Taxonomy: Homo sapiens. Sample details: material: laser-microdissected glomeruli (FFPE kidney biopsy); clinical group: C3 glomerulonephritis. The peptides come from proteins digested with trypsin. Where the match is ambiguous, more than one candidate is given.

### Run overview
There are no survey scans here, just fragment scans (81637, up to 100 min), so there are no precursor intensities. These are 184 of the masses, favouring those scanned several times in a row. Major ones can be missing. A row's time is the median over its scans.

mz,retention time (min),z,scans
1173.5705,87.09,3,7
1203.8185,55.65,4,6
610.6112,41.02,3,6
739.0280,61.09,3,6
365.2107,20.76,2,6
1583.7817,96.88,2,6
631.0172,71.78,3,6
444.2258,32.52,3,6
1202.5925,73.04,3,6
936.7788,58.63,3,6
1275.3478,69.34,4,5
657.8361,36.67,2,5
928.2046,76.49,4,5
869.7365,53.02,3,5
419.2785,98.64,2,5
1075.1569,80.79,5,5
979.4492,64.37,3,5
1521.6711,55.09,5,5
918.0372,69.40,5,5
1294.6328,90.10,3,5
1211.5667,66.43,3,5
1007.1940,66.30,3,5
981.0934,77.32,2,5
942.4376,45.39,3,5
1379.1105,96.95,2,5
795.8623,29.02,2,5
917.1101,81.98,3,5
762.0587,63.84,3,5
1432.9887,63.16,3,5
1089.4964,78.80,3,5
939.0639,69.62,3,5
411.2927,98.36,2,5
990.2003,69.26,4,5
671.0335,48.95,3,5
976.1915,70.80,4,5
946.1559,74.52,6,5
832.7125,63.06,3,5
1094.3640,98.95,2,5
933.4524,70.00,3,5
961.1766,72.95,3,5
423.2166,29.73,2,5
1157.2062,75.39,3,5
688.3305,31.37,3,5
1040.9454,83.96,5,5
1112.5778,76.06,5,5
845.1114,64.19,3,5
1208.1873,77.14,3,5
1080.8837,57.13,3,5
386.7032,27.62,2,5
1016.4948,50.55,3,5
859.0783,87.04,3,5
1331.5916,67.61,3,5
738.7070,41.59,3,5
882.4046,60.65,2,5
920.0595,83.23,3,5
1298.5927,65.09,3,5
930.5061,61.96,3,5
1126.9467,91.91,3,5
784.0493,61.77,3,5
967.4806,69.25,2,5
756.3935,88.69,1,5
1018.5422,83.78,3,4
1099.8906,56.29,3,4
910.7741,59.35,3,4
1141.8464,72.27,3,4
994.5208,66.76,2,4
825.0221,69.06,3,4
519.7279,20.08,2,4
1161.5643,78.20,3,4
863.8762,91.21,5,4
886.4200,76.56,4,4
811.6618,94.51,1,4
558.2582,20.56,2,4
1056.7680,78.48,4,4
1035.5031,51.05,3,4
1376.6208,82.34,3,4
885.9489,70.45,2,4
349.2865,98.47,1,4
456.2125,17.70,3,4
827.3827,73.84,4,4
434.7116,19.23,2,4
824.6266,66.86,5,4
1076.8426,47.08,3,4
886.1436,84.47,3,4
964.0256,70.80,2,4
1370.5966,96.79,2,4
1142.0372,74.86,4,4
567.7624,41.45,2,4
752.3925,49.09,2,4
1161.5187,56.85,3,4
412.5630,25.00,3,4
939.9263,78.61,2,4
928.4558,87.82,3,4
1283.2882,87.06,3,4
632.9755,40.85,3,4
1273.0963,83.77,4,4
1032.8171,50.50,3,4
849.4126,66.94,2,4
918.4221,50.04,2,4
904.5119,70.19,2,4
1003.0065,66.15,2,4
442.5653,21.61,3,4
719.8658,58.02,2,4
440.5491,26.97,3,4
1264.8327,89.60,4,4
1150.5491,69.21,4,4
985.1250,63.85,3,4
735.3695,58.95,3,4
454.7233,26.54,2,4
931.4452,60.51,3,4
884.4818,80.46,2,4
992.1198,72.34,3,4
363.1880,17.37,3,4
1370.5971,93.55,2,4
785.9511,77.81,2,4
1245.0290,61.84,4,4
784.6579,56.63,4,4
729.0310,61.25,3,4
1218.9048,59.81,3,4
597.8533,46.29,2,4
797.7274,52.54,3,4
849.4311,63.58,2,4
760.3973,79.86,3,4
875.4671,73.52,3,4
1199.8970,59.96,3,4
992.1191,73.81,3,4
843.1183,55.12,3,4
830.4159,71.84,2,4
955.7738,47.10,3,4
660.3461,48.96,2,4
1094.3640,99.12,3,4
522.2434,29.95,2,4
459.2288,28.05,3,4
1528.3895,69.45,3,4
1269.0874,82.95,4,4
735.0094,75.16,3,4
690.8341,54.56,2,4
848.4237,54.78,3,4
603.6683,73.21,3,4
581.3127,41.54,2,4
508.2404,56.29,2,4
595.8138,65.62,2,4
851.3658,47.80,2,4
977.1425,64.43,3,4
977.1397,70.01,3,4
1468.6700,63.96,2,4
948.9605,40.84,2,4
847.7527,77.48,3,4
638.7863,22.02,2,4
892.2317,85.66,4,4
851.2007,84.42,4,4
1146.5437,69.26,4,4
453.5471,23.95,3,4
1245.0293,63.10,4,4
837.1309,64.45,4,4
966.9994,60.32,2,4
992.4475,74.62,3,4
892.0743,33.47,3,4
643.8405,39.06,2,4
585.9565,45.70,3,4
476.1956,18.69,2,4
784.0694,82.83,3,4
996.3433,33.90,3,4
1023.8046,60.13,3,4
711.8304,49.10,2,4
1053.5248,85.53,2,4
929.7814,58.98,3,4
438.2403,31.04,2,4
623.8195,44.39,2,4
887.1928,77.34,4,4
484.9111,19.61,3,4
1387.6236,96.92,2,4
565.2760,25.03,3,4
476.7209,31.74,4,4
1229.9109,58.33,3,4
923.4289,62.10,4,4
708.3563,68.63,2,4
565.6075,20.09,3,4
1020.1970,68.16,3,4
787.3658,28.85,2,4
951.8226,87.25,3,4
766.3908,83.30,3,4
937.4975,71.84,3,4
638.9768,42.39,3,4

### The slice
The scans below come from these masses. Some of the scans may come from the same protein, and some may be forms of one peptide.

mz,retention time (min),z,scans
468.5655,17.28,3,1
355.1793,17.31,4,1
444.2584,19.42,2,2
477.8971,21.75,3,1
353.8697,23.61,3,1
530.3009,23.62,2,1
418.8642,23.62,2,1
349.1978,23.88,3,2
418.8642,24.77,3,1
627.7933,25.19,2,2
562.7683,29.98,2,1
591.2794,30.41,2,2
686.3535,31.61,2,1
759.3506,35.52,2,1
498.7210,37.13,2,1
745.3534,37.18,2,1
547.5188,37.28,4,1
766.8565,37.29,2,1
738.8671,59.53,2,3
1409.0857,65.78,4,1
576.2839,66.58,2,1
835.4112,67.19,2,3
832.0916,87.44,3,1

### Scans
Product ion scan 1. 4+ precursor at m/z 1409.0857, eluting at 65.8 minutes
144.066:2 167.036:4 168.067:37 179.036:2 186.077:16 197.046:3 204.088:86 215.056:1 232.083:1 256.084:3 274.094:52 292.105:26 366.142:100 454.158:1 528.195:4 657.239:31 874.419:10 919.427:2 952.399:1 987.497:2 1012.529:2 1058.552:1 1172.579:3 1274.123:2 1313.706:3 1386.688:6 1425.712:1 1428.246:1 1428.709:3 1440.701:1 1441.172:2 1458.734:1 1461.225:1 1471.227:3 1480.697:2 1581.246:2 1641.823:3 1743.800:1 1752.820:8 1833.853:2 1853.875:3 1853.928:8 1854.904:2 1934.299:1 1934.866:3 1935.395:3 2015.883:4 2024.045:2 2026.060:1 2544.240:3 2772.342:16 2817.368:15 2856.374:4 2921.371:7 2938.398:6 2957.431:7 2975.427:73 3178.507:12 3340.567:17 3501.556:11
Best match: N[Glycan:HexNAc5Hex6NeuAc3]ISDGFDGIPDNVDAALALPAHSYSGR, fairly high, 90%
Protein: Vitronectin (VTN, P04004)
Fragment assignments: 366.142 (HexHexNAc oxonium), 204.088 (HexNAc oxonium), 2975.427 (Y1), 274.094 (NeuAc-H2O oxonium), 168.067 (HexNAc-2H2O oxonium), 657.239 (HexHexNAcNeuAc oxonium), 292.105 (NeuAc oxonium), 3340.567 (Y3), 2772.342 (Y0), 186.077 (HexNAc-H2O oxonium), 3178.507 (Y2), 874.419 (y8), 1853.928 (y18), 1386.688 (Y0²⁺), 528.195 (Hex2HexNAc oxonium), 1313.706 (y13), 1428.709 (y14), 1641.823 (y16), 144.066 (HexNAc fragment oxonium), 987.497 (y9), 919.427 (b9), 2024.045 (y20), 1012.529 (y20²⁺), 1058.552 (y10)

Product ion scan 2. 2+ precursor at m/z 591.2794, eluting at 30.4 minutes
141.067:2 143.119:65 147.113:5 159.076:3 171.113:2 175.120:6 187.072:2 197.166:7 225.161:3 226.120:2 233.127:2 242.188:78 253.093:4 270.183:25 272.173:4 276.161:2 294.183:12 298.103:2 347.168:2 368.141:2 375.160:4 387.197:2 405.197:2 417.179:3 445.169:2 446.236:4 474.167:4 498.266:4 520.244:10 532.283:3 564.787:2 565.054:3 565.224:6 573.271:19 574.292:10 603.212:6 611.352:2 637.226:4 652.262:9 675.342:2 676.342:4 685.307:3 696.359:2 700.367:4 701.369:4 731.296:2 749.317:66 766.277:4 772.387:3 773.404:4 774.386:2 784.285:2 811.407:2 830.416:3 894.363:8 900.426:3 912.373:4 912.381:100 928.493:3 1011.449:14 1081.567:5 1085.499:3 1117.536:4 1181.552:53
Best match: [Carbamidomethyl]-LVYPSC[Carbamidomethyl]EEK, fairly high, 85%
Protein: Complement factor H-related protein 2 (CFHR2, P36980)
Fragment assignments: 242.188 (a2), 749.317 (y6), 143.119 (a1), 1181.552 (p), 270.183 (b2), 1011.449 (y8), 652.262 (y5), 894.363 (y7-H2O), 603.212 (int. PSC[Carbamidomethyl]EE), 565.224 (y4), 147.113 (y1), 474.167 (int. PSC[Carbamidomethyl]E), 375.160 (y6²⁺), 912.373 (y7), 731.296 (y6-H2O), 405.197 (y3), 171.113 (b1)

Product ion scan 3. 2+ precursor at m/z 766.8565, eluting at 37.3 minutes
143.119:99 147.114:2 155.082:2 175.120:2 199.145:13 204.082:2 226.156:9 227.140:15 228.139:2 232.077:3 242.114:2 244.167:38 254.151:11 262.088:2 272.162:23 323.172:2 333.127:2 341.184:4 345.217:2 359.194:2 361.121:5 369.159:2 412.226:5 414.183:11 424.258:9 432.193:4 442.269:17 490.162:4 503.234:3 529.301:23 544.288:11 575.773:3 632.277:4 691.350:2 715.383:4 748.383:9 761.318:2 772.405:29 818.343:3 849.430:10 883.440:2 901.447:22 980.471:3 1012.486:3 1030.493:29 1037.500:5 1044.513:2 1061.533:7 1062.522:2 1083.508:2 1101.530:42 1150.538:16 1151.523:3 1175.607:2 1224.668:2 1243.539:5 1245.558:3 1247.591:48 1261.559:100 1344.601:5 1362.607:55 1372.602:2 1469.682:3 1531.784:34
Best match: [Carbamidomethyl]-ITC[Carbamidomethyl]AEEGWSPTPK, medium, 80%
Protein: Complement factor H-related protein 2 (CFHR2, P36980), if the peptide is right
Fragment assignments: 1261.559 (y11), 143.119 (a1), 1362.607 (y12), 1101.530 (y10), 244.167 (y2), 772.405 (y7), 1030.493 (y9), 272.162 (b2), 529.301 (y5), 901.447 (y8), 442.269 (y4), 227.140 (y2-NH3), 254.151 (b2-H2O), 414.183 (b3-H2O), 226.156 (y2-H2O), 424.258 (y4-H2O), 1344.601 (y12-H2O), 1243.539 (y11-H2O), 361.121 (int. C[Carbamidomethyl]AE), 715.383 (y6), 632.277 (b5), 432.193 (b3), 490.162 (int. C[Carbamidomethyl]AEE), 503.234 (b4), 1012.486 (y9-H2O), 232.077 (int. C[Carbamidomethyl]A), 818.343 (b7), 883.440 (y8-H2O), 761.318 (b6), 262.088 (int. TC[Carbamidomethyl]), 345.217 (y3), 333.127 (int. TC[Carbamidomethyl]A), 204.082 (int. C[Carbamidomethyl]A-CO), 147.114 (y1)

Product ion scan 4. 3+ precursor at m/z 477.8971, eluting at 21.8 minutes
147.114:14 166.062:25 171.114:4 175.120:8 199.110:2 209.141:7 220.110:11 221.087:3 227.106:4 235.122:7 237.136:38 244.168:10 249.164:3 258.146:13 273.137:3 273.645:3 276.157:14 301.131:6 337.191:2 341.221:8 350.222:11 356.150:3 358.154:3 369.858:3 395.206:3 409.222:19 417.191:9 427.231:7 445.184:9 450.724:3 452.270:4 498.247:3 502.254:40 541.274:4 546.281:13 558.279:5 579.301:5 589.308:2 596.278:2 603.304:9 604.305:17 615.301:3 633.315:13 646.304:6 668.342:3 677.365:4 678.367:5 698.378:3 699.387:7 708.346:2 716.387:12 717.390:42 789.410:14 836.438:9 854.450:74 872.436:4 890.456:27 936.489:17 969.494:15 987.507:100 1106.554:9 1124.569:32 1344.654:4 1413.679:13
Best match: SGYHPTK[Formyl]SHSFR, fairly high, 90%
Protein: Complement factor H-related protein 2 (CFHR2, P36980)
Fragment assignments: 987.507 (y8), 1124.569 (y9), 890.456 (y7), 409.222 (y3), 969.494 (y8-H2O), 789.410 (y6), 546.281 (y4), 633.315 (y5), 417.191 (a4), 445.184 (b4), 1106.554 (y9-H2O), 175.120 (y1), 1344.654 (y11), 872.436 (y7-H2O), 273.645 (y4²⁺), 395.206 (y6²⁺), 358.154 (int. GYH), 615.301 (y5-H2O)

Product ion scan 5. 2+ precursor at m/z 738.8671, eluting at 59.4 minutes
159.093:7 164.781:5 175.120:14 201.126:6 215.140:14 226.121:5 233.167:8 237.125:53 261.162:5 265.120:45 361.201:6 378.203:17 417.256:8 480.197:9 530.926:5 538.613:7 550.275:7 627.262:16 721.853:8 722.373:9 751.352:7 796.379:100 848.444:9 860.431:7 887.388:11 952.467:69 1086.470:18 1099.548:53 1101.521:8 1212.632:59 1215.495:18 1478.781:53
Best match: TYLFK[Formyl]GSQYWR, fairly high, 90%
Protein: Vitronectin (VTN, P04004)
Fragment assignments: 796.379 (y6), 952.467 (y7), 1212.632 (y9), 237.125 (a2), 1099.548 (y8), 265.120 (b2), 378.203 (b3), 175.120 (y1), 233.167 (int. LF-CO), 159.093 (imm(W)), 550.275 (y8²⁺), 361.201 (y2), 261.162 (int. LF)

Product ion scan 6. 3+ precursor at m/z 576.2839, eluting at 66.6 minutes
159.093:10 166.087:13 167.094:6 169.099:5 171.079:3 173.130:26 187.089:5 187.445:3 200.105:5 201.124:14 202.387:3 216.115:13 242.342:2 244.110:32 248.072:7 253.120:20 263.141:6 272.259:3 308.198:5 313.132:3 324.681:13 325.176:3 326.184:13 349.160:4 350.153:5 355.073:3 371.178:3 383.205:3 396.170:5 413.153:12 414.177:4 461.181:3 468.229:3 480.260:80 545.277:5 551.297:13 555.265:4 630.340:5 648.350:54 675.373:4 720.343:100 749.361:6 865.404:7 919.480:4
Best match: SIAQYWLGC[Carbamidomethyl]PAPGH[Carbamidomethyl]L, medium, 75%
Protein: Vitronectin (VTN, P04004), if the peptide is right
Fragment assignments: 480.260 (y4), 648.350 (y6), 173.130 (a2), 201.124 (b2), 326.184 (y2), 551.297 (y5), 324.681 (y6²⁺), 159.093 (imm(W)), 865.404 (y8), 749.361 (b6), 169.099 (int. PA), 200.105 (int. AQ), 350.153 (int. YW), 545.277 (b5-H2O), 919.480 (b8), 383.205 (y3)

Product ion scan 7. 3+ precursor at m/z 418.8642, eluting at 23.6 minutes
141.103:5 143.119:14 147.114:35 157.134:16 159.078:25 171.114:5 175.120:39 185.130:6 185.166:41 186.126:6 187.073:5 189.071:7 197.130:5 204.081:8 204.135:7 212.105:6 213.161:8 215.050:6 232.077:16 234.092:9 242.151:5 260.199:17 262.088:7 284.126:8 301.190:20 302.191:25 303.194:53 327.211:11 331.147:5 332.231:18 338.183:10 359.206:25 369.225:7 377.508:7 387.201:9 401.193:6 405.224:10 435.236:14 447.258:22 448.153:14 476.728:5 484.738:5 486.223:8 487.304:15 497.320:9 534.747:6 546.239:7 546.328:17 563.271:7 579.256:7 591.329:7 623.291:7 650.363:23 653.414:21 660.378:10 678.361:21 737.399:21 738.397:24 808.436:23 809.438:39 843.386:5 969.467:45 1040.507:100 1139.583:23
Best match: C[Carbamidomethyl]TEGFNVDK[Carbamidomethyl]K, very low, 35%; C[Carbamidomethyl]TEGFNVDKK[Carbamidomethyl], very low, 5%
Protein: Vitronectin (VTN, P04004), if the peptide is right
Fragment assignments, taking the likeliest candidate: 147.114 (y1), 447.258 (y3), 332.231 (y2), 546.328 (y4), 448.153 (b4), 660.378 (y5), 234.092 (a2), 262.088 (b2)

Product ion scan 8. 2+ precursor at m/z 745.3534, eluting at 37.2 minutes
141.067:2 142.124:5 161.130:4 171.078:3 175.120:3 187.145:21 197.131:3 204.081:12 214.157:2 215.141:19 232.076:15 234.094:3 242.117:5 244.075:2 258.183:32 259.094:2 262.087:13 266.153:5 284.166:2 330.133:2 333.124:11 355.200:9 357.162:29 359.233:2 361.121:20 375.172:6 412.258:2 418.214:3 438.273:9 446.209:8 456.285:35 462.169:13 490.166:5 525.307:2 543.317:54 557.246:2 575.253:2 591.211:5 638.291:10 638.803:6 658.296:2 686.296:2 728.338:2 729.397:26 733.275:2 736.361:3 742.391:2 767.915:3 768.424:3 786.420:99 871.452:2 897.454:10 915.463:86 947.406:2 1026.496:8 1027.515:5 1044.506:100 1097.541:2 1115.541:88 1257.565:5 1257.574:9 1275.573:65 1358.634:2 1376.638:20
Best match: no confident match

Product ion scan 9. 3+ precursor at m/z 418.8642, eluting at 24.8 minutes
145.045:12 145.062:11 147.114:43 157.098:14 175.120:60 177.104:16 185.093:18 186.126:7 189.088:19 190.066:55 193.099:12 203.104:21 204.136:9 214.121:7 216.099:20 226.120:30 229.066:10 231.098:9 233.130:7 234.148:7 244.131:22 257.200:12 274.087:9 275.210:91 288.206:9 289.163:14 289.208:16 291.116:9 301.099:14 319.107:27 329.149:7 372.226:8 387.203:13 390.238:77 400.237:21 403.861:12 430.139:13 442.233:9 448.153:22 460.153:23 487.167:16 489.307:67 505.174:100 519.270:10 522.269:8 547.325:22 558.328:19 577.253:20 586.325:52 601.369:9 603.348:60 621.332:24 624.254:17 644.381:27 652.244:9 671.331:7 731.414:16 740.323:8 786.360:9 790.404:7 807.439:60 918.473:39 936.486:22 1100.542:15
Best match: [Carbamidomethyl]-C[Carbamidomethyl]TEGFNVDKK, fairly high, 90%
Protein: Vitronectin (VTN, P04004)
Fragment assignments: 505.174 (b4), 275.210 (y2), 390.238 (y3), 489.307 (y4), 603.348 (y5), 807.439 (y7), 190.066 (a1), 586.325 (y5-NH3), 147.114 (y1), 918.473 (y8-H2O), 319.107 (b2), 448.153 (b3), 936.486 (y8), 244.131 (int. DK), 203.104 (int. TE-CO), 487.167 (b4-H2O), 301.099 (b2-H2O), 430.139 (b3-H2O), 257.200 (y2-H2O), 519.270 (y9²⁺), 231.098 (int. TE), 652.244 (b5), 291.116 (a2), 372.226 (y3-H2O), 329.149 (int. NVD), 214.121 (int. NV), 186.126 (int. NV-CO)

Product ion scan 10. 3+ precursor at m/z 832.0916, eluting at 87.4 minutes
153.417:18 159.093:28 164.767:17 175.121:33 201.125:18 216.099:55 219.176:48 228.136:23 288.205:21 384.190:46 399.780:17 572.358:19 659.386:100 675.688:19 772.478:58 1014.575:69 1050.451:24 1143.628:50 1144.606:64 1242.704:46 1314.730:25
Best match: NTSVSMVDFSIAVENQLSGNLLR, fairly high, 90%
Protein: FERM, ARHGEF and pleckstrin domain-containing protein 1 (FARP1, Q9Y4F1)
Fragment assignments: 659.386 (y6), 1014.575 (y9), 772.478 (y7), 216.099 (b2), 1143.628 (y10), 1242.704 (y11), 384.190 (b4-H2O), 175.121 (y1), 1050.451 (b10-H2O), 228.136 (int. NL), 288.205 (y2), 572.358 (y5), 201.125 (int. SI)

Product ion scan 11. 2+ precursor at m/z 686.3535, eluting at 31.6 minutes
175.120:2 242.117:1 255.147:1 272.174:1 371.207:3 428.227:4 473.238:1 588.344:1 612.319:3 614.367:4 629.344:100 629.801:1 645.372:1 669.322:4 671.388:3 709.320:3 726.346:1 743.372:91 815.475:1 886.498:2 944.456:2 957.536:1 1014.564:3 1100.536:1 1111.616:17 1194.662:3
Best match: [Carbamidomethyl]-RVDTVDPPYPR, very low, 35%
Protein: Vitronectin (VTN, P04004), if the peptide is right
Fragment assignments: 629.344 (y5), 743.372 (b6), 428.227 (b3), 612.319 (y5-NH3), 175.120 (y1), 255.147 (y2-NH3), 1100.536 (b9), 272.174 (y2), 726.346 (b6-NH3)

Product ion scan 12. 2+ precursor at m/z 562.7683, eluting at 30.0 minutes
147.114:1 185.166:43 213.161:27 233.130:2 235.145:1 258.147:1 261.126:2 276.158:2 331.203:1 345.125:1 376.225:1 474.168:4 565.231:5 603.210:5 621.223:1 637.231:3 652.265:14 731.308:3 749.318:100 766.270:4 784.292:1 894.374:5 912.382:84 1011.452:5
Compared with scan 2, the neutral mass is about 57.02 Da lighter. The peaks in common include that scan's y1, y4, y5, y6, y7 and y8. Shifted by that mass: that scan's b2 to 213.161.
Best match: LVYPSC[Carbamidomethyl]EEK, high, 99%
Protein: Complement factor H-related protein 2 (CFHR2, P36980)
Fragment assignments: 749.318 (y6), 912.382 (y7), 185.166 (a2), 213.161 (b2), 652.265 (y5), 1011.452 (y8), 894.374 (y7-H2O), 603.210 (int. PSC[Carbamidomethyl]EE), 565.231 (y4), 474.168 (int. PSC[Carbamidomethyl]E), 731.308 (y6-H2O), 233.130 (int. YP-CO), 276.158 (y2), 261.126 (int. YP), 376.225 (b3), 258.147 (y2-H2O), 147.114 (y1), 345.125 (int. PSC[Carbamidomethyl])

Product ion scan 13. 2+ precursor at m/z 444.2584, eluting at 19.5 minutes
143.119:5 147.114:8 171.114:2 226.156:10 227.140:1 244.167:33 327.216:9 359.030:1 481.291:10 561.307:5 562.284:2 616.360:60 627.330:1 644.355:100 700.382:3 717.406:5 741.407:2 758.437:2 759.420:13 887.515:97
Best match: AVRPGYPK, high, 99%
Protein: Vitronectin (VTN, P04004)
Fragment assignments: 644.355 (b6), 887.515 (p), 616.360 (a6), 244.167 (y2), 481.291 (b5), 226.156 (y2-H2O), 327.216 (b3), 147.114 (y1), 717.406 (y6), 143.119 (a2), 561.307 (y5), 700.382 (y6-NH3), 171.114 (b2), 741.407 (b7), 627.330 (b6-NH3), 227.140 (y2-NH3)

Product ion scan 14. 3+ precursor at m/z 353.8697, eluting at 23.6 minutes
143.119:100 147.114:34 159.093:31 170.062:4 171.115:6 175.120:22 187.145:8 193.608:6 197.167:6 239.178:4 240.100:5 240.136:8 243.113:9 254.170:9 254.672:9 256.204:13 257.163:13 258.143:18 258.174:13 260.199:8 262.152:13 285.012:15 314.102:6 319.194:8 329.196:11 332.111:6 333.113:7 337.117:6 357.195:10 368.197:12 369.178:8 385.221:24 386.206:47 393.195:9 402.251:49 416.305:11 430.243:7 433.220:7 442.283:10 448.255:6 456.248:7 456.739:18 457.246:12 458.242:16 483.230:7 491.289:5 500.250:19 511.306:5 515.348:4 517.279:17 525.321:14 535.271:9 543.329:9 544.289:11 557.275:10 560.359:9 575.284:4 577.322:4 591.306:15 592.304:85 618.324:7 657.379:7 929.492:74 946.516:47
Best match: LK[Methyl]WTNQQK, fairly high, 90%
Protein: Complement factor H-related protein 2 (CFHR2, P36980)
Fragment assignments: 929.492 (y7-NH3), 386.206 (y3-NH3), 946.516 (y7), 147.114 (y1), 159.093 (imm(W)), 385.221 (y3-H2O), 500.250 (y4-NH3), 258.143 (y2-NH3), 517.279 (y4), 525.321 (b4-H2O), 256.204 (b2), 257.163 (y2-H2O), 457.246 (b7²⁺), 329.196 (b5²⁺), 544.289 (int. K[Methyl]WTN), 442.283 (b3), 543.329 (b4), 657.379 (b5), 618.324 (y5), 193.608 (y3-NH3²⁺), 239.178 (b2-NH3)

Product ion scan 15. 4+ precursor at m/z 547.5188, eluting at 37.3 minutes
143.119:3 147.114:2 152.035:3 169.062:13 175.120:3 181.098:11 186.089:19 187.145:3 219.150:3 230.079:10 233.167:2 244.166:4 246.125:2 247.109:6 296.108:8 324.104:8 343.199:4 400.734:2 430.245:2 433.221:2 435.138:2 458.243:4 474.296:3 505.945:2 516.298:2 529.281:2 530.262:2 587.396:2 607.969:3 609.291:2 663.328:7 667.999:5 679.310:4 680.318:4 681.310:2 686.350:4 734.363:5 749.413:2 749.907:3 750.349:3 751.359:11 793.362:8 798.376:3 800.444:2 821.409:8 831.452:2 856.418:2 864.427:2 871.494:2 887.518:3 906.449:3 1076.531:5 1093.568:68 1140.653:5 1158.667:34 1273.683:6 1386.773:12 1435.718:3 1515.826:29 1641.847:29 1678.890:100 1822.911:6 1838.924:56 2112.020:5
Best match: GQYC[Carbamidomethyl]YELDEK[Methyl]AVRPGYPK, medium, 70%; GQYC[Carbamidomethyl]YELDE[Methyl]KAVRPGYPK, very low, 20%
Protein: Vitronectin (VTN, P04004)
Fragment assignments, taking the likeliest candidate: 1678.890 (y14), 1838.924 (y15), 1158.667 (y10), 1515.826 (y13), 186.089 (b2), 169.062 (b2-NH3), 1386.773 (y12), 324.104 (int. YC[Carbamidomethyl]), 296.108 (int. YC[Carbamidomethyl]-CO), 1273.683 (y11), 1140.653 (y10-H2O), 667.999 (y16³⁺), 2112.020 (y17-H2O), 244.166 (y2), 343.199 (int. EK[Methyl]A), 887.518 (y8), 749.907 (y13-NH3²⁺), 749.413 (y13-H2O²⁺), 505.945 (y13³⁺), 147.114 (y1)

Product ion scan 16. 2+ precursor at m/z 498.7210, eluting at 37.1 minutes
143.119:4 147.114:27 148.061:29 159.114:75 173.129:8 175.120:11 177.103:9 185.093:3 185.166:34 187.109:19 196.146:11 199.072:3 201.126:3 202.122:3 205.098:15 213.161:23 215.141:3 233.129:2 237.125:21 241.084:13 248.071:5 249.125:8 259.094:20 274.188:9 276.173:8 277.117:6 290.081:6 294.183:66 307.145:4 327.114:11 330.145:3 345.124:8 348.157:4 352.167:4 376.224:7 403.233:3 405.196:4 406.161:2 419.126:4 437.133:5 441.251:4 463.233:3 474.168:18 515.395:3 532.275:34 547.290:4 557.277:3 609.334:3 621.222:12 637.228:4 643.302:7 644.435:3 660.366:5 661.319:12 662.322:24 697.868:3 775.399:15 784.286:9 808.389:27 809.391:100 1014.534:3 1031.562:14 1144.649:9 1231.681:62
Against scan 12, this peptide measures about 128.09 Da lighter. Recurring here: scan 12's b2 and b3. Shifted by that mass: that scan's y2 to 148.061 (y1 here), y4 to 437.133 (y3 here), y6 to 621.222 (y5 here), y7 to 784.286 (y6 here).
Best match: LVYPSC[Carbamidomethyl]EE, fairly high, 95%
Protein: Complement factor H-related protein 2 (CFHR2, P36980)
Fragment assignments: 185.166 (a2), 148.061 (y1), 213.161 (b2), 259.094 (y2-H2O), 621.222 (y5), 784.286 (y6), 376.224 (b3), 437.133 (y3), 419.126 (y3-H2O)

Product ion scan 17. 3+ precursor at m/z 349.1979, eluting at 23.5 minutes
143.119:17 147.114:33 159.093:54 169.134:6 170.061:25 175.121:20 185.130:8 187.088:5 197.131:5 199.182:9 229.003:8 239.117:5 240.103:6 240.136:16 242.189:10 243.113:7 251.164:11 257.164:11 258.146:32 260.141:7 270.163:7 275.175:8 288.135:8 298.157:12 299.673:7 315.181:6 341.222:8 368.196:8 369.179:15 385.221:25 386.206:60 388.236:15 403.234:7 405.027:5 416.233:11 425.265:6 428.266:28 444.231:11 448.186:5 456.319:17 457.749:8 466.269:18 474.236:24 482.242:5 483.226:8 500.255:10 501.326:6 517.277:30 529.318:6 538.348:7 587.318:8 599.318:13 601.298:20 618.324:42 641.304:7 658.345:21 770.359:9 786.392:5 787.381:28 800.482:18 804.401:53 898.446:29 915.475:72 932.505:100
Relative to scan 14, this peptide measures about 14.02 Da lighter. The peaks in common include scan 14's y1, y4 and y5. Shifted by that mass: that scan's b2 to 242.189, b3 to 428.266, b4 to 529.318, y7 to 932.505.
Best match: LKWTNQQK, high, 99%
Protein: Complement factor H-related protein 2 (CFHR2, P36980)
Fragment assignments: 932.505 (y7), 915.475 (y7-NH3), 386.206 (b6²⁺), 159.093 (imm(W)), 804.401 (y6), 618.324 (y5), 147.114 (y1), 258.146 (y2-NH3), 517.277 (y4), 787.381 (y6-NH3), 428.266 (b3), 385.221 (y3-H2O), 601.298 (y5-NH3), 257.164 (y2-H2O), 416.233 (int. KWT), 242.189 (b2), 500.255 (y4-NH3), 457.749 (y7-H2O²⁺), 275.175 (y2), 288.135 (int. WT), 403.234 (y3), 243.113 (int. NQ), 260.141 (int. WT-CO), 529.318 (b4), 315.181 (int. KW), 501.326 (a4), 786.392 (y6-H2O)

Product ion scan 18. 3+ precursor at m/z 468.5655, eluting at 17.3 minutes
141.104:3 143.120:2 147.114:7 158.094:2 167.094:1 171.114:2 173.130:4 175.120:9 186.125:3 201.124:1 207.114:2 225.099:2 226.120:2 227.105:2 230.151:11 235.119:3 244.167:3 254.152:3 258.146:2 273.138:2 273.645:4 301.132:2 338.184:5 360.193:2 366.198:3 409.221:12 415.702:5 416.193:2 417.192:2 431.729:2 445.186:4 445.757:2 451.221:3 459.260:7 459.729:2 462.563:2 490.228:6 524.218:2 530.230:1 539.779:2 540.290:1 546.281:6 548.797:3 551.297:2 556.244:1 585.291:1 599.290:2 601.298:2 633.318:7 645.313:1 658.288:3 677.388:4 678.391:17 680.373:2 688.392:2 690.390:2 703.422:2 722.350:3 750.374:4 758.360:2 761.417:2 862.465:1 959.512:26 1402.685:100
Compared with scan 4, the neutral mass is about 27.99 Da lighter. Recurring here: that scan's b4, y1, y3, y4, y4²⁺ and y5. Shifted by that mass: that scan's y6 to 761.417, y7 to 862.465, y8 to 959.512.
Best match: SGYHPTKSHSFR, high, 99%
Protein: Complement factor H-related protein 2 (CFHR2, P36980)
Fragment assignments: 959.512 (y8), 409.221 (y3), 175.120 (y1), 633.318 (y5), 546.281 (y4), 445.186 (b4), 273.645 (y4²⁺), 366.198 (y9³⁺), 548.797 (y9²⁺), 462.563 (p-H2O³⁺), 524.218 (b5-H2O), 551.297 (int. PTKSH), 539.779 (y9-H2O²⁺), 158.094 (y1-NH3), 431.729 (y7²⁺), 761.417 (y6), 417.192 (a4), 862.465 (y7)

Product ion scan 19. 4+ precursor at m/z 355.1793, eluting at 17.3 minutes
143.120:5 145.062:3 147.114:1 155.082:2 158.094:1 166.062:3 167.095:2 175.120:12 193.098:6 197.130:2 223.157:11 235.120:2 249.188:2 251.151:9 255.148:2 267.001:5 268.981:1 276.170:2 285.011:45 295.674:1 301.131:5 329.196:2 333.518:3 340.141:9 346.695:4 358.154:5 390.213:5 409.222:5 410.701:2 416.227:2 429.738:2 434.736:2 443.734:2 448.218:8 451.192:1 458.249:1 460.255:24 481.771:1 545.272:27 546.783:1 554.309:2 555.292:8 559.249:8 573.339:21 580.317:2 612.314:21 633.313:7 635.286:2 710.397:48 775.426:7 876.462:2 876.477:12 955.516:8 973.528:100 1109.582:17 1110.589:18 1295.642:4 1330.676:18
Against scan 18, the neutral mass is about 14.01 Da heavier. The peaks in common include scan 18's y1, y3 and y5. Shifted by that mass: scan 18's y6 to 775.426, y7 to 876.477, y8 to 973.528.
Best match: SGYHPTK[Methyl]SHSFR, fairly high, 90%
Protein: Complement factor H-related protein 2 (CFHR2, P36980)
Fragment assignments: 973.528 (y8), 1110.589 (y9), 1330.676 (y11), 876.477 (y7), 175.120 (y1), 955.516 (y8-H2O), 633.313 (y5), 775.426 (y6), 409.222 (y3), 358.154 (int. GYH), 145.062 (b2), 429.738 (y7-H2O²⁺), 158.094 (y1-NH3)

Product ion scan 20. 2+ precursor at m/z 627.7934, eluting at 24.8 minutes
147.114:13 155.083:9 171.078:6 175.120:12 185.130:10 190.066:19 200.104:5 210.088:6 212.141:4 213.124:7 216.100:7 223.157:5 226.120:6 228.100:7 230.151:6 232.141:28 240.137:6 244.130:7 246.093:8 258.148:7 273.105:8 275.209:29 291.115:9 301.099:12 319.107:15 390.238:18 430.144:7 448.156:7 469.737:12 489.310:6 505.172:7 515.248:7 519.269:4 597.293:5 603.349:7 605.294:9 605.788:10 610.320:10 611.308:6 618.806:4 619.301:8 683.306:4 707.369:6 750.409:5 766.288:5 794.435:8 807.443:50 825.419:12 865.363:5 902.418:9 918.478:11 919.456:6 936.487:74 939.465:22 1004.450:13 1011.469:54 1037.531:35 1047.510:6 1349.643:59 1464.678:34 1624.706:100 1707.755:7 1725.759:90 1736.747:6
The same neutral mass as scan 9, in a different charge state and at about the same time. The peaks in common include that scan's y1, y2, y3, y4, y5, y7, y8 and y9²⁺.
Best match: [Carbamidomethyl]-C[Carbamidomethyl]TEGFNVDKK, fairly high, 90%
Protein: Vitronectin (VTN, P04004)
Fragment assignments: 936.487 (y8), 807.443 (y7), 1037.531 (y9), 275.209 (y2), 190.066 (a1), 390.238 (y3), 319.107 (b2), 147.114 (y1), 301.099 (b2-H2O), 918.478 (y8-H2O), 291.115 (a2), 430.144 (b3-H2O), 603.349 (y5), 448.156 (b3), 505.172 (b4), 489.310 (y4), 919.456 (y8-NH3), 865.363 (b7), 766.288 (b6), 750.409 (y6), 519.269 (y9²⁺)

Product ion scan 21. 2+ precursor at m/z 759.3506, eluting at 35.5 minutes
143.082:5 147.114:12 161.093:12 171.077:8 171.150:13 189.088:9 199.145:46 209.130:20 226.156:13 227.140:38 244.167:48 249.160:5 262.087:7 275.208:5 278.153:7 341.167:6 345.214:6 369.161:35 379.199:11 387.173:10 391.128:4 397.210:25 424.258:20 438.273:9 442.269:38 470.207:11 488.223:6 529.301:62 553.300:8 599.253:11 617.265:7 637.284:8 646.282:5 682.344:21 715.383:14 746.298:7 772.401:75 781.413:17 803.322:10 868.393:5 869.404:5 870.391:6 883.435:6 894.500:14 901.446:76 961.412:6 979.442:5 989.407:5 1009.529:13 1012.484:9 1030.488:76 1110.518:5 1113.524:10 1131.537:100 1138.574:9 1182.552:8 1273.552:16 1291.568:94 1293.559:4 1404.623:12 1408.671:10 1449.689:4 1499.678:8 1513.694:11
Best match: [Acetyl]-ITC[Carbamidomethyl]AEEGWSPTPK, medium, 80%
Protein: Complement factor H-related protein 2 (CFHR2, P36980), if the peptide is right
Fragment assignments: 901.446 (y8), 1030.488 (y9), 772.401 (y7), 529.301 (y5), 244.167 (y2), 227.140 (y2-NH3), 442.269 (y4), 424.258 (y4-H2O), 715.383 (y6), 226.156 (y2-H2O), 147.114 (y1), 599.253 (b5-H2O), 470.207 (b4-H2O), 803.322 (b7), 1012.484 (y9-H2O), 746.298 (b6), 617.265 (b5), 262.087 (int. TC[Carbamidomethyl]), 883.435 (y8-H2O), 961.412 (a8), 345.214 (y3), 488.223 (b4), 989.407 (b8)

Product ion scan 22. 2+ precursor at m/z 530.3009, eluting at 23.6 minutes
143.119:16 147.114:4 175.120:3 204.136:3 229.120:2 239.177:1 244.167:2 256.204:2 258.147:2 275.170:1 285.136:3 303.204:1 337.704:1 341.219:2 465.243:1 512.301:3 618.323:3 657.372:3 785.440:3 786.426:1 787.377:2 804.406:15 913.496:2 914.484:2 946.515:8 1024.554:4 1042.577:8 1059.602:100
The same neutral mass as scan 14, at another charge and at about the same time. The peaks in common include scan 14's b2, b5, y1, y5 and y7.
Best match: LK[Methyl]WTNQQK, fairly high, 90%
Protein: Complement factor H-related protein 2 (CFHR2, P36980)
Fragment assignments: 1059.602 (p), 804.406 (y6), 946.515 (y7), 147.114 (y1), 657.372 (b5), 618.323 (y5), 785.440 (b6), 787.377 (y6-NH3), 256.204 (b2), 913.496 (b7), 258.147 (y2-NH3), 239.177 (b2-NH3), 275.170 (y2), 465.243 (y7-NH3²⁺)

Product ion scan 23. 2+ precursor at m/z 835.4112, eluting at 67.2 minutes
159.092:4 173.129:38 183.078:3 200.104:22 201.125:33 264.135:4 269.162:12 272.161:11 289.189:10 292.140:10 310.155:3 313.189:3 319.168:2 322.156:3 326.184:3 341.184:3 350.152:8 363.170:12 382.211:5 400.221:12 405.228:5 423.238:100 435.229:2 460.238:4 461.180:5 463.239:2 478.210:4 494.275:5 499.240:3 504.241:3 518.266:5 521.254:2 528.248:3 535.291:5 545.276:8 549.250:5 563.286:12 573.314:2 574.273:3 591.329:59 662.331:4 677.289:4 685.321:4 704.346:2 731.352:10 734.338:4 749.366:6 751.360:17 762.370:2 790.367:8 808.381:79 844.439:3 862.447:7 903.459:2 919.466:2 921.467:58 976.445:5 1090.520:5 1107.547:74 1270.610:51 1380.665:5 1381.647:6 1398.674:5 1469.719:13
Best match: SIAQYWLGC[Carbamidomethyl]PAPGHL, high, 99%
Protein: Vitronectin (VTN, P04004)
Fragment assignments: 423.238 (y4), 808.381 (y8), 1107.547 (y10), 591.329 (y6), 921.467 (y9), 1270.610 (y11), 173.129 (a2), 201.125 (b2), 200.104 (int. AQ), 751.360 (y7), 1469.719 (y13), 269.162 (y2), 400.221 (b4), 563.286 (b5), 363.170 (int. AQY), 272.161 (b3), 292.140 (int. PGH), 731.352 (b6-H2O), 545.276 (b5-H2O), 350.152 (int. YW), 862.447 (b7), 1381.647 (y12-NH3), 749.366 (b6), 549.250 (int. AQYW), 494.275 (y5), 382.211 (b4-H2O), 535.291 (a5), 1398.674 (y12), 405.228 (y4-H2O), 478.210 (int. QYW), 159.092 (imm(W)), 326.184 (y3), 844.439 (b7-H2O), 322.156 (int. YW-CO), 313.189 (int. IAQ), 919.466 (b8), 463.239 (int. YWL)

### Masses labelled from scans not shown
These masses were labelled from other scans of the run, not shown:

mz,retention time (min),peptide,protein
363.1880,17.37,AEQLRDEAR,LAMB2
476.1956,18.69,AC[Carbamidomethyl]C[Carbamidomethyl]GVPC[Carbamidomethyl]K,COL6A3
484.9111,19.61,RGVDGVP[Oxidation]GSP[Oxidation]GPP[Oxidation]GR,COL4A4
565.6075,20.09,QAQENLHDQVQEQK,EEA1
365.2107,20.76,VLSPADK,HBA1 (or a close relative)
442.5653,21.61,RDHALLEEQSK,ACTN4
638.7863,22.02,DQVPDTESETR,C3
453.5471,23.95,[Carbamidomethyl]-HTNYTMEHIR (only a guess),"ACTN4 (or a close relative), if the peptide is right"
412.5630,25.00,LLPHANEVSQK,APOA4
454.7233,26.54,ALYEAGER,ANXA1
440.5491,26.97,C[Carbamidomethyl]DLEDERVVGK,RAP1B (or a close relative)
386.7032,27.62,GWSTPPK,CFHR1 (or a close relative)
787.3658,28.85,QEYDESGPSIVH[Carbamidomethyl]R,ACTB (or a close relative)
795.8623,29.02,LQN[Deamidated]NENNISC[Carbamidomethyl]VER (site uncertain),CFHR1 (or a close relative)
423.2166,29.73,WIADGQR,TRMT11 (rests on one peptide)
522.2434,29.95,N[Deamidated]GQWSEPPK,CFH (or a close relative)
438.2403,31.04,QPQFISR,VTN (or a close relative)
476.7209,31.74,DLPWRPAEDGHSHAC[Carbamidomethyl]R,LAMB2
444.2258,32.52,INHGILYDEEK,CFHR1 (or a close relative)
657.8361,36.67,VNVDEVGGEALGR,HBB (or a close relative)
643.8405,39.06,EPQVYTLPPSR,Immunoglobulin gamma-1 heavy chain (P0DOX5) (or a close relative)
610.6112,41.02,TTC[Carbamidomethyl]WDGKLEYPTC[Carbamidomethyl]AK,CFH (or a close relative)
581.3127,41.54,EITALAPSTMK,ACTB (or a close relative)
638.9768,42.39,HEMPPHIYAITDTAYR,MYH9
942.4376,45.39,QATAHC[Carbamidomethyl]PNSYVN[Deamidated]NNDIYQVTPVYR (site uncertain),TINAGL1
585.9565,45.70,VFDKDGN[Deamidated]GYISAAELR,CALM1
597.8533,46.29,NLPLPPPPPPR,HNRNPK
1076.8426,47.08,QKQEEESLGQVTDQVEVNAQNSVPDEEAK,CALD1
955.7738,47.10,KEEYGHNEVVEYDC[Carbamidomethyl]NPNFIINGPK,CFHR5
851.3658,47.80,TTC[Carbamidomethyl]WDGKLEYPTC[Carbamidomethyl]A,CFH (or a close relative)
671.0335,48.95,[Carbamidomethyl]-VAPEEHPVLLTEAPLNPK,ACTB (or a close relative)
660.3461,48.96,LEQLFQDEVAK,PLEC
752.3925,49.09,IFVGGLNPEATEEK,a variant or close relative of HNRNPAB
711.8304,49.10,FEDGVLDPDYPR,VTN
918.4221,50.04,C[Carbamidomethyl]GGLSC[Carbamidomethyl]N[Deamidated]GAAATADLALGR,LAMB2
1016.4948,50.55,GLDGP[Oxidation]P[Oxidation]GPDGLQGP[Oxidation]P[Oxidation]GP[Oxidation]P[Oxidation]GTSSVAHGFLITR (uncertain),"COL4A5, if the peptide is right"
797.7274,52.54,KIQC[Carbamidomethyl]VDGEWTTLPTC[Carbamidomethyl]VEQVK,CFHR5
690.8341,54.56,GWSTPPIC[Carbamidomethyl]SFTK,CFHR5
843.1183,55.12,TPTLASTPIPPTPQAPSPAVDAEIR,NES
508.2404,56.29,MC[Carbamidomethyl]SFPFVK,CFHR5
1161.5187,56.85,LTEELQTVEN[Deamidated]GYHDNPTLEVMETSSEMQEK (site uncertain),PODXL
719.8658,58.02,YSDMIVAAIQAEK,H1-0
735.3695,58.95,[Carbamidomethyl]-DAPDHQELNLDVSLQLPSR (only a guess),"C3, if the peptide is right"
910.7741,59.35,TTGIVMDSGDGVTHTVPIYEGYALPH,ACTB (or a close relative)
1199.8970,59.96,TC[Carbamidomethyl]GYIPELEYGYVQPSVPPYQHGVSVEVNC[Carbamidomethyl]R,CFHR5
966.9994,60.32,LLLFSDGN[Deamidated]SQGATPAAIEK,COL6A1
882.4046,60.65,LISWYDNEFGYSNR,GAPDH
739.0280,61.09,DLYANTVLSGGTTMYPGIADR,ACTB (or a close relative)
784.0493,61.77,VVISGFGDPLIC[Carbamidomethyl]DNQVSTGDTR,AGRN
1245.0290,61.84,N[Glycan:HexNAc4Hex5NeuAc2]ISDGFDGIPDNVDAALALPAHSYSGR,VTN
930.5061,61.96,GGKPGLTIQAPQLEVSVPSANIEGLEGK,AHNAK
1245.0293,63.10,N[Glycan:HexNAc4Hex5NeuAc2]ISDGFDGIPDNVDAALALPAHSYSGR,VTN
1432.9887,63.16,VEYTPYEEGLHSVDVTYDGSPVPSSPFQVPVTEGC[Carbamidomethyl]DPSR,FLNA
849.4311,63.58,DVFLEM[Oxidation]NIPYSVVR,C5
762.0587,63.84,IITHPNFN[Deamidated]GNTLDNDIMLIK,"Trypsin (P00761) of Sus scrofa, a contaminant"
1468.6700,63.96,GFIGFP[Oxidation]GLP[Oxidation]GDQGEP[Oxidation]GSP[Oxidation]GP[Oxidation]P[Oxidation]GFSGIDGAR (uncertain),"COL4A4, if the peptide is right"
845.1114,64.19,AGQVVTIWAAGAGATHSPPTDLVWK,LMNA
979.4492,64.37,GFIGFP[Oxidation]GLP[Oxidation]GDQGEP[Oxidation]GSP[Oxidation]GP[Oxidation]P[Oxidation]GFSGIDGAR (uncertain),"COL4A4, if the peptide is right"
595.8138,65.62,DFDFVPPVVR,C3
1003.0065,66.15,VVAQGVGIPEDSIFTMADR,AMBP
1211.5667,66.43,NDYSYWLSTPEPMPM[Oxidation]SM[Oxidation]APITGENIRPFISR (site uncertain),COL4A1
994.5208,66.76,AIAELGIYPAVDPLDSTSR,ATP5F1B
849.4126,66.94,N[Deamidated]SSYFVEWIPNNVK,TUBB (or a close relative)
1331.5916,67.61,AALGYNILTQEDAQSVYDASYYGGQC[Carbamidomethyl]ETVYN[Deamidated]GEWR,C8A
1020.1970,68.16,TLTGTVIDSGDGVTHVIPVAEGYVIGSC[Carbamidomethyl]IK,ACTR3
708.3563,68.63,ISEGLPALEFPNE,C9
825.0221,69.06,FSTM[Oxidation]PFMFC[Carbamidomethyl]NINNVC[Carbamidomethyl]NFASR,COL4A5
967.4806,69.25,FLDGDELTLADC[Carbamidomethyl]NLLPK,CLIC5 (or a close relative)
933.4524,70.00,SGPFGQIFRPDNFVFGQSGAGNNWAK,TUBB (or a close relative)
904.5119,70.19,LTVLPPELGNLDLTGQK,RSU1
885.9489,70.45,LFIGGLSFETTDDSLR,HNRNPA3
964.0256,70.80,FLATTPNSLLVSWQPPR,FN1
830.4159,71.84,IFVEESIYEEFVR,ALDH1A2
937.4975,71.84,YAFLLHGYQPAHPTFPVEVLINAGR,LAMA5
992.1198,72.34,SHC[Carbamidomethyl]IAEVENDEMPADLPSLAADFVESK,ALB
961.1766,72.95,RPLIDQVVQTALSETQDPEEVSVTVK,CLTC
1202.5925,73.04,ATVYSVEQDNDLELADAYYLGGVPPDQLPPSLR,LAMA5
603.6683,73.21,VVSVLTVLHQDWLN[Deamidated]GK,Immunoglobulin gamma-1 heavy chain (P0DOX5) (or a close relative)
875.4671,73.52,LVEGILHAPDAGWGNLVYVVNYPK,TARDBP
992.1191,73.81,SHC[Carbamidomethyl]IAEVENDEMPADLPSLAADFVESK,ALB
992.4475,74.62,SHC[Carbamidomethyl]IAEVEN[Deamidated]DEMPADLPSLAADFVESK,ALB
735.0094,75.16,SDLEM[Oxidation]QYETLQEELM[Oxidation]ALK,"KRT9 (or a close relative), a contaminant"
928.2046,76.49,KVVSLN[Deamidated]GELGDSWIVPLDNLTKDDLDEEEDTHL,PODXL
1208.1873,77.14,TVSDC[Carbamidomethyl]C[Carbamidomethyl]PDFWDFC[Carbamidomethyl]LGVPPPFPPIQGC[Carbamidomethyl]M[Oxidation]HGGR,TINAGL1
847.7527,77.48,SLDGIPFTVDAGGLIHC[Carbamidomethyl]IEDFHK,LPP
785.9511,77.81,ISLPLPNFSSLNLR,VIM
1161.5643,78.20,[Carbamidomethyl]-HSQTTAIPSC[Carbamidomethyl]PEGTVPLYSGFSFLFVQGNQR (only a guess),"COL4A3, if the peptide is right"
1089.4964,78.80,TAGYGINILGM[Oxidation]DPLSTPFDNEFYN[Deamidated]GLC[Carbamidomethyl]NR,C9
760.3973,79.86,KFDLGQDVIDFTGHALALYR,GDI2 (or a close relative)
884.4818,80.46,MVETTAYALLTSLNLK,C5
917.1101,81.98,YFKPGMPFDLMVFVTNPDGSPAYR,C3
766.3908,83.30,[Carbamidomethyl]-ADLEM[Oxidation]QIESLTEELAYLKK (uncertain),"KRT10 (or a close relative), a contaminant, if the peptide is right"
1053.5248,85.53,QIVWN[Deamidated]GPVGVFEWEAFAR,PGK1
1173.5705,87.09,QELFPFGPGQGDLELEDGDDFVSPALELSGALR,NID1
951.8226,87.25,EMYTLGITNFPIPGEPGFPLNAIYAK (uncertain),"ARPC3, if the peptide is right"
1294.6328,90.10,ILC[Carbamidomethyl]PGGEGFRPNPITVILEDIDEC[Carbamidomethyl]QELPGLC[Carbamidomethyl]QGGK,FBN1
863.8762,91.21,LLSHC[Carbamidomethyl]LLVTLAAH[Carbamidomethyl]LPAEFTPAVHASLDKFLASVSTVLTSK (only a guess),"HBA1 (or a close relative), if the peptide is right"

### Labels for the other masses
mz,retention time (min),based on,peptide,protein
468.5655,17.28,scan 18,SGYHPTKSHSFR,CFHR2
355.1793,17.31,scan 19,SGYHPTK[Methyl]SHSFR,CFHR2
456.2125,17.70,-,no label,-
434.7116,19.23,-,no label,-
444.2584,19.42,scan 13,AVRPGYPK,VTN
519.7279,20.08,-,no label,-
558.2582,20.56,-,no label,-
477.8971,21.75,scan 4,SGYHPTK[Formyl]SHSFR,CFHR2
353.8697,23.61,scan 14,LK[Methyl]WTNQQK,CFHR2
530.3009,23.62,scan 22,LK[Methyl]WTNQQK,CFHR2
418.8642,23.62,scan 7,C[Carbamidomethyl]TEGFNVDK[Carbamidomethyl]K (only a guess),"VTN, if the peptide is right"
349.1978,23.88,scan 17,LKWTNQQK,CFHR2
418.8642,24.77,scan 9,[Carbamidomethyl]-C[Carbamidomethyl]TEGFNVDKK,VTN
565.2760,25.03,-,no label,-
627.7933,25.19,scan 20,[Carbamidomethyl]-C[Carbamidomethyl]TEGFNVDKK,VTN
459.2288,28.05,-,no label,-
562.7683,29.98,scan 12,LVYPSC[Carbamidomethyl]EEK,CFHR2
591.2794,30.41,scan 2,[Carbamidomethyl]-LVYPSC[Carbamidomethyl]EEK,CFHR2
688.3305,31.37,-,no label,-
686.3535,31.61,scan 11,[Carbamidomethyl]-RVDTVDPPYPR (only a guess),"VTN, if the peptide is right"
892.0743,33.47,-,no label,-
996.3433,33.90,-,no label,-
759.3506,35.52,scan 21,[Acetyl]-ITC[Carbamidomethyl]AEEGWSPTPK (uncertain),"CFHR2, if the peptide is right"
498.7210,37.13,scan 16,LVYPSC[Carbamidomethyl]EE,CFHR2
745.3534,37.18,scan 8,no label,-
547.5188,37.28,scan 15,GQYC[Carbamidomethyl]YELDEK[Methyl]AVRPGYPK (site uncertain),VTN
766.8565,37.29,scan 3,[Carbamidomethyl]-ITC[Carbamidomethyl]AEEGWSPTPK (uncertain),"CFHR2, if the peptide is right"
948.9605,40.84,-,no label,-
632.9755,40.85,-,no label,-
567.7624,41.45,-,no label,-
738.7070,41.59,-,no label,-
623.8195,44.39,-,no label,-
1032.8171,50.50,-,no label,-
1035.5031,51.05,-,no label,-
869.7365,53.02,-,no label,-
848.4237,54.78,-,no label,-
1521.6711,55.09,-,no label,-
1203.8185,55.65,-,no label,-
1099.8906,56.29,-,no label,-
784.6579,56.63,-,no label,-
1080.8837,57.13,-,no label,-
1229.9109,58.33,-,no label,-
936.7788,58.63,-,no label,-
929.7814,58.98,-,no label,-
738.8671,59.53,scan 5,TYLFK[Formyl]GSQYWR,VTN
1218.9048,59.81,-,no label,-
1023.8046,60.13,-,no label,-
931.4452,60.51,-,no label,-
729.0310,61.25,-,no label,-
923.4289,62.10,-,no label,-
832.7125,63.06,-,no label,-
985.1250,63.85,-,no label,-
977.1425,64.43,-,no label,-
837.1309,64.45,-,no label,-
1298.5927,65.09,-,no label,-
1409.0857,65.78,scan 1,N[Glycan:HexNAc5Hex6NeuAc3]ISDGFDGIPDNVDAALALPAHSYSGR,VTN
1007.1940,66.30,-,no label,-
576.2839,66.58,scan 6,SIAQYWLGC[Carbamidomethyl]PAPGH[Carbamidomethyl]L (uncertain),"VTN, if the peptide is right"
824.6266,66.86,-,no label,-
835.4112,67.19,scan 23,SIAQYWLGC[Carbamidomethyl]PAPGHL,VTN
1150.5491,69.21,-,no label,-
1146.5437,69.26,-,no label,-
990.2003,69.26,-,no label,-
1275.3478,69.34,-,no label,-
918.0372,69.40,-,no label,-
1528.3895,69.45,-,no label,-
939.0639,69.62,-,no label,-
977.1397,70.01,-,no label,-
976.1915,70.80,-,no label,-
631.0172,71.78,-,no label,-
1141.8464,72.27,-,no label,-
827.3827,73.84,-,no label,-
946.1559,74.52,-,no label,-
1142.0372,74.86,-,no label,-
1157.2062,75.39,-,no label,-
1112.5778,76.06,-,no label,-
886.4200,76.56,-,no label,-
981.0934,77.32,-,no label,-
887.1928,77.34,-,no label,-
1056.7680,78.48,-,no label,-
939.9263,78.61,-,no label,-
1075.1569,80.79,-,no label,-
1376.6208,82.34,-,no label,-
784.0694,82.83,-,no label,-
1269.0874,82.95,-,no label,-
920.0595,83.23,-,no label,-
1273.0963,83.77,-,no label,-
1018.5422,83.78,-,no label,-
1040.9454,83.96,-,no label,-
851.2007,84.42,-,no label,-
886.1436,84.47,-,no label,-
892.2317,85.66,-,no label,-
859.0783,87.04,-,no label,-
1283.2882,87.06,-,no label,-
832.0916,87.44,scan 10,NTSVSMVDFSIAVENQLSGNLLR,FARP1
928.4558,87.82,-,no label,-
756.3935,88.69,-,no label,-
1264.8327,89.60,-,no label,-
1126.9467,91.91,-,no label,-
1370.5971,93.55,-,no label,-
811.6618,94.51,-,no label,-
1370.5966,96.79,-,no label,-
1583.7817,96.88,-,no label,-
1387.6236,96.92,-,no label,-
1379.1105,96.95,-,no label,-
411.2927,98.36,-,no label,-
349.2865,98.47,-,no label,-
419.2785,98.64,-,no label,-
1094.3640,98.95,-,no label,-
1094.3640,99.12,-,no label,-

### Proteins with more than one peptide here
- Scans 1, 5, 9, 13, 15, 20 and 23: 6 peptides of Vitronectin (VTN, P04004). These scans cover residues 28-37, 177-194, 219-229, 242-268 and 464-478 of its 478 residues. Scans 6, 7 and 11 may belong here too.
- Scans 2, 4, 12, 14, 16, 17, 18, 19 and 22: 4 peptides of Complement factor H-related protein 2 (CFHR2, P36980). These scans cover residues 221-228, 243-254 and 262-270 of its 270 residues. Scans 3 and 21 may belong here too.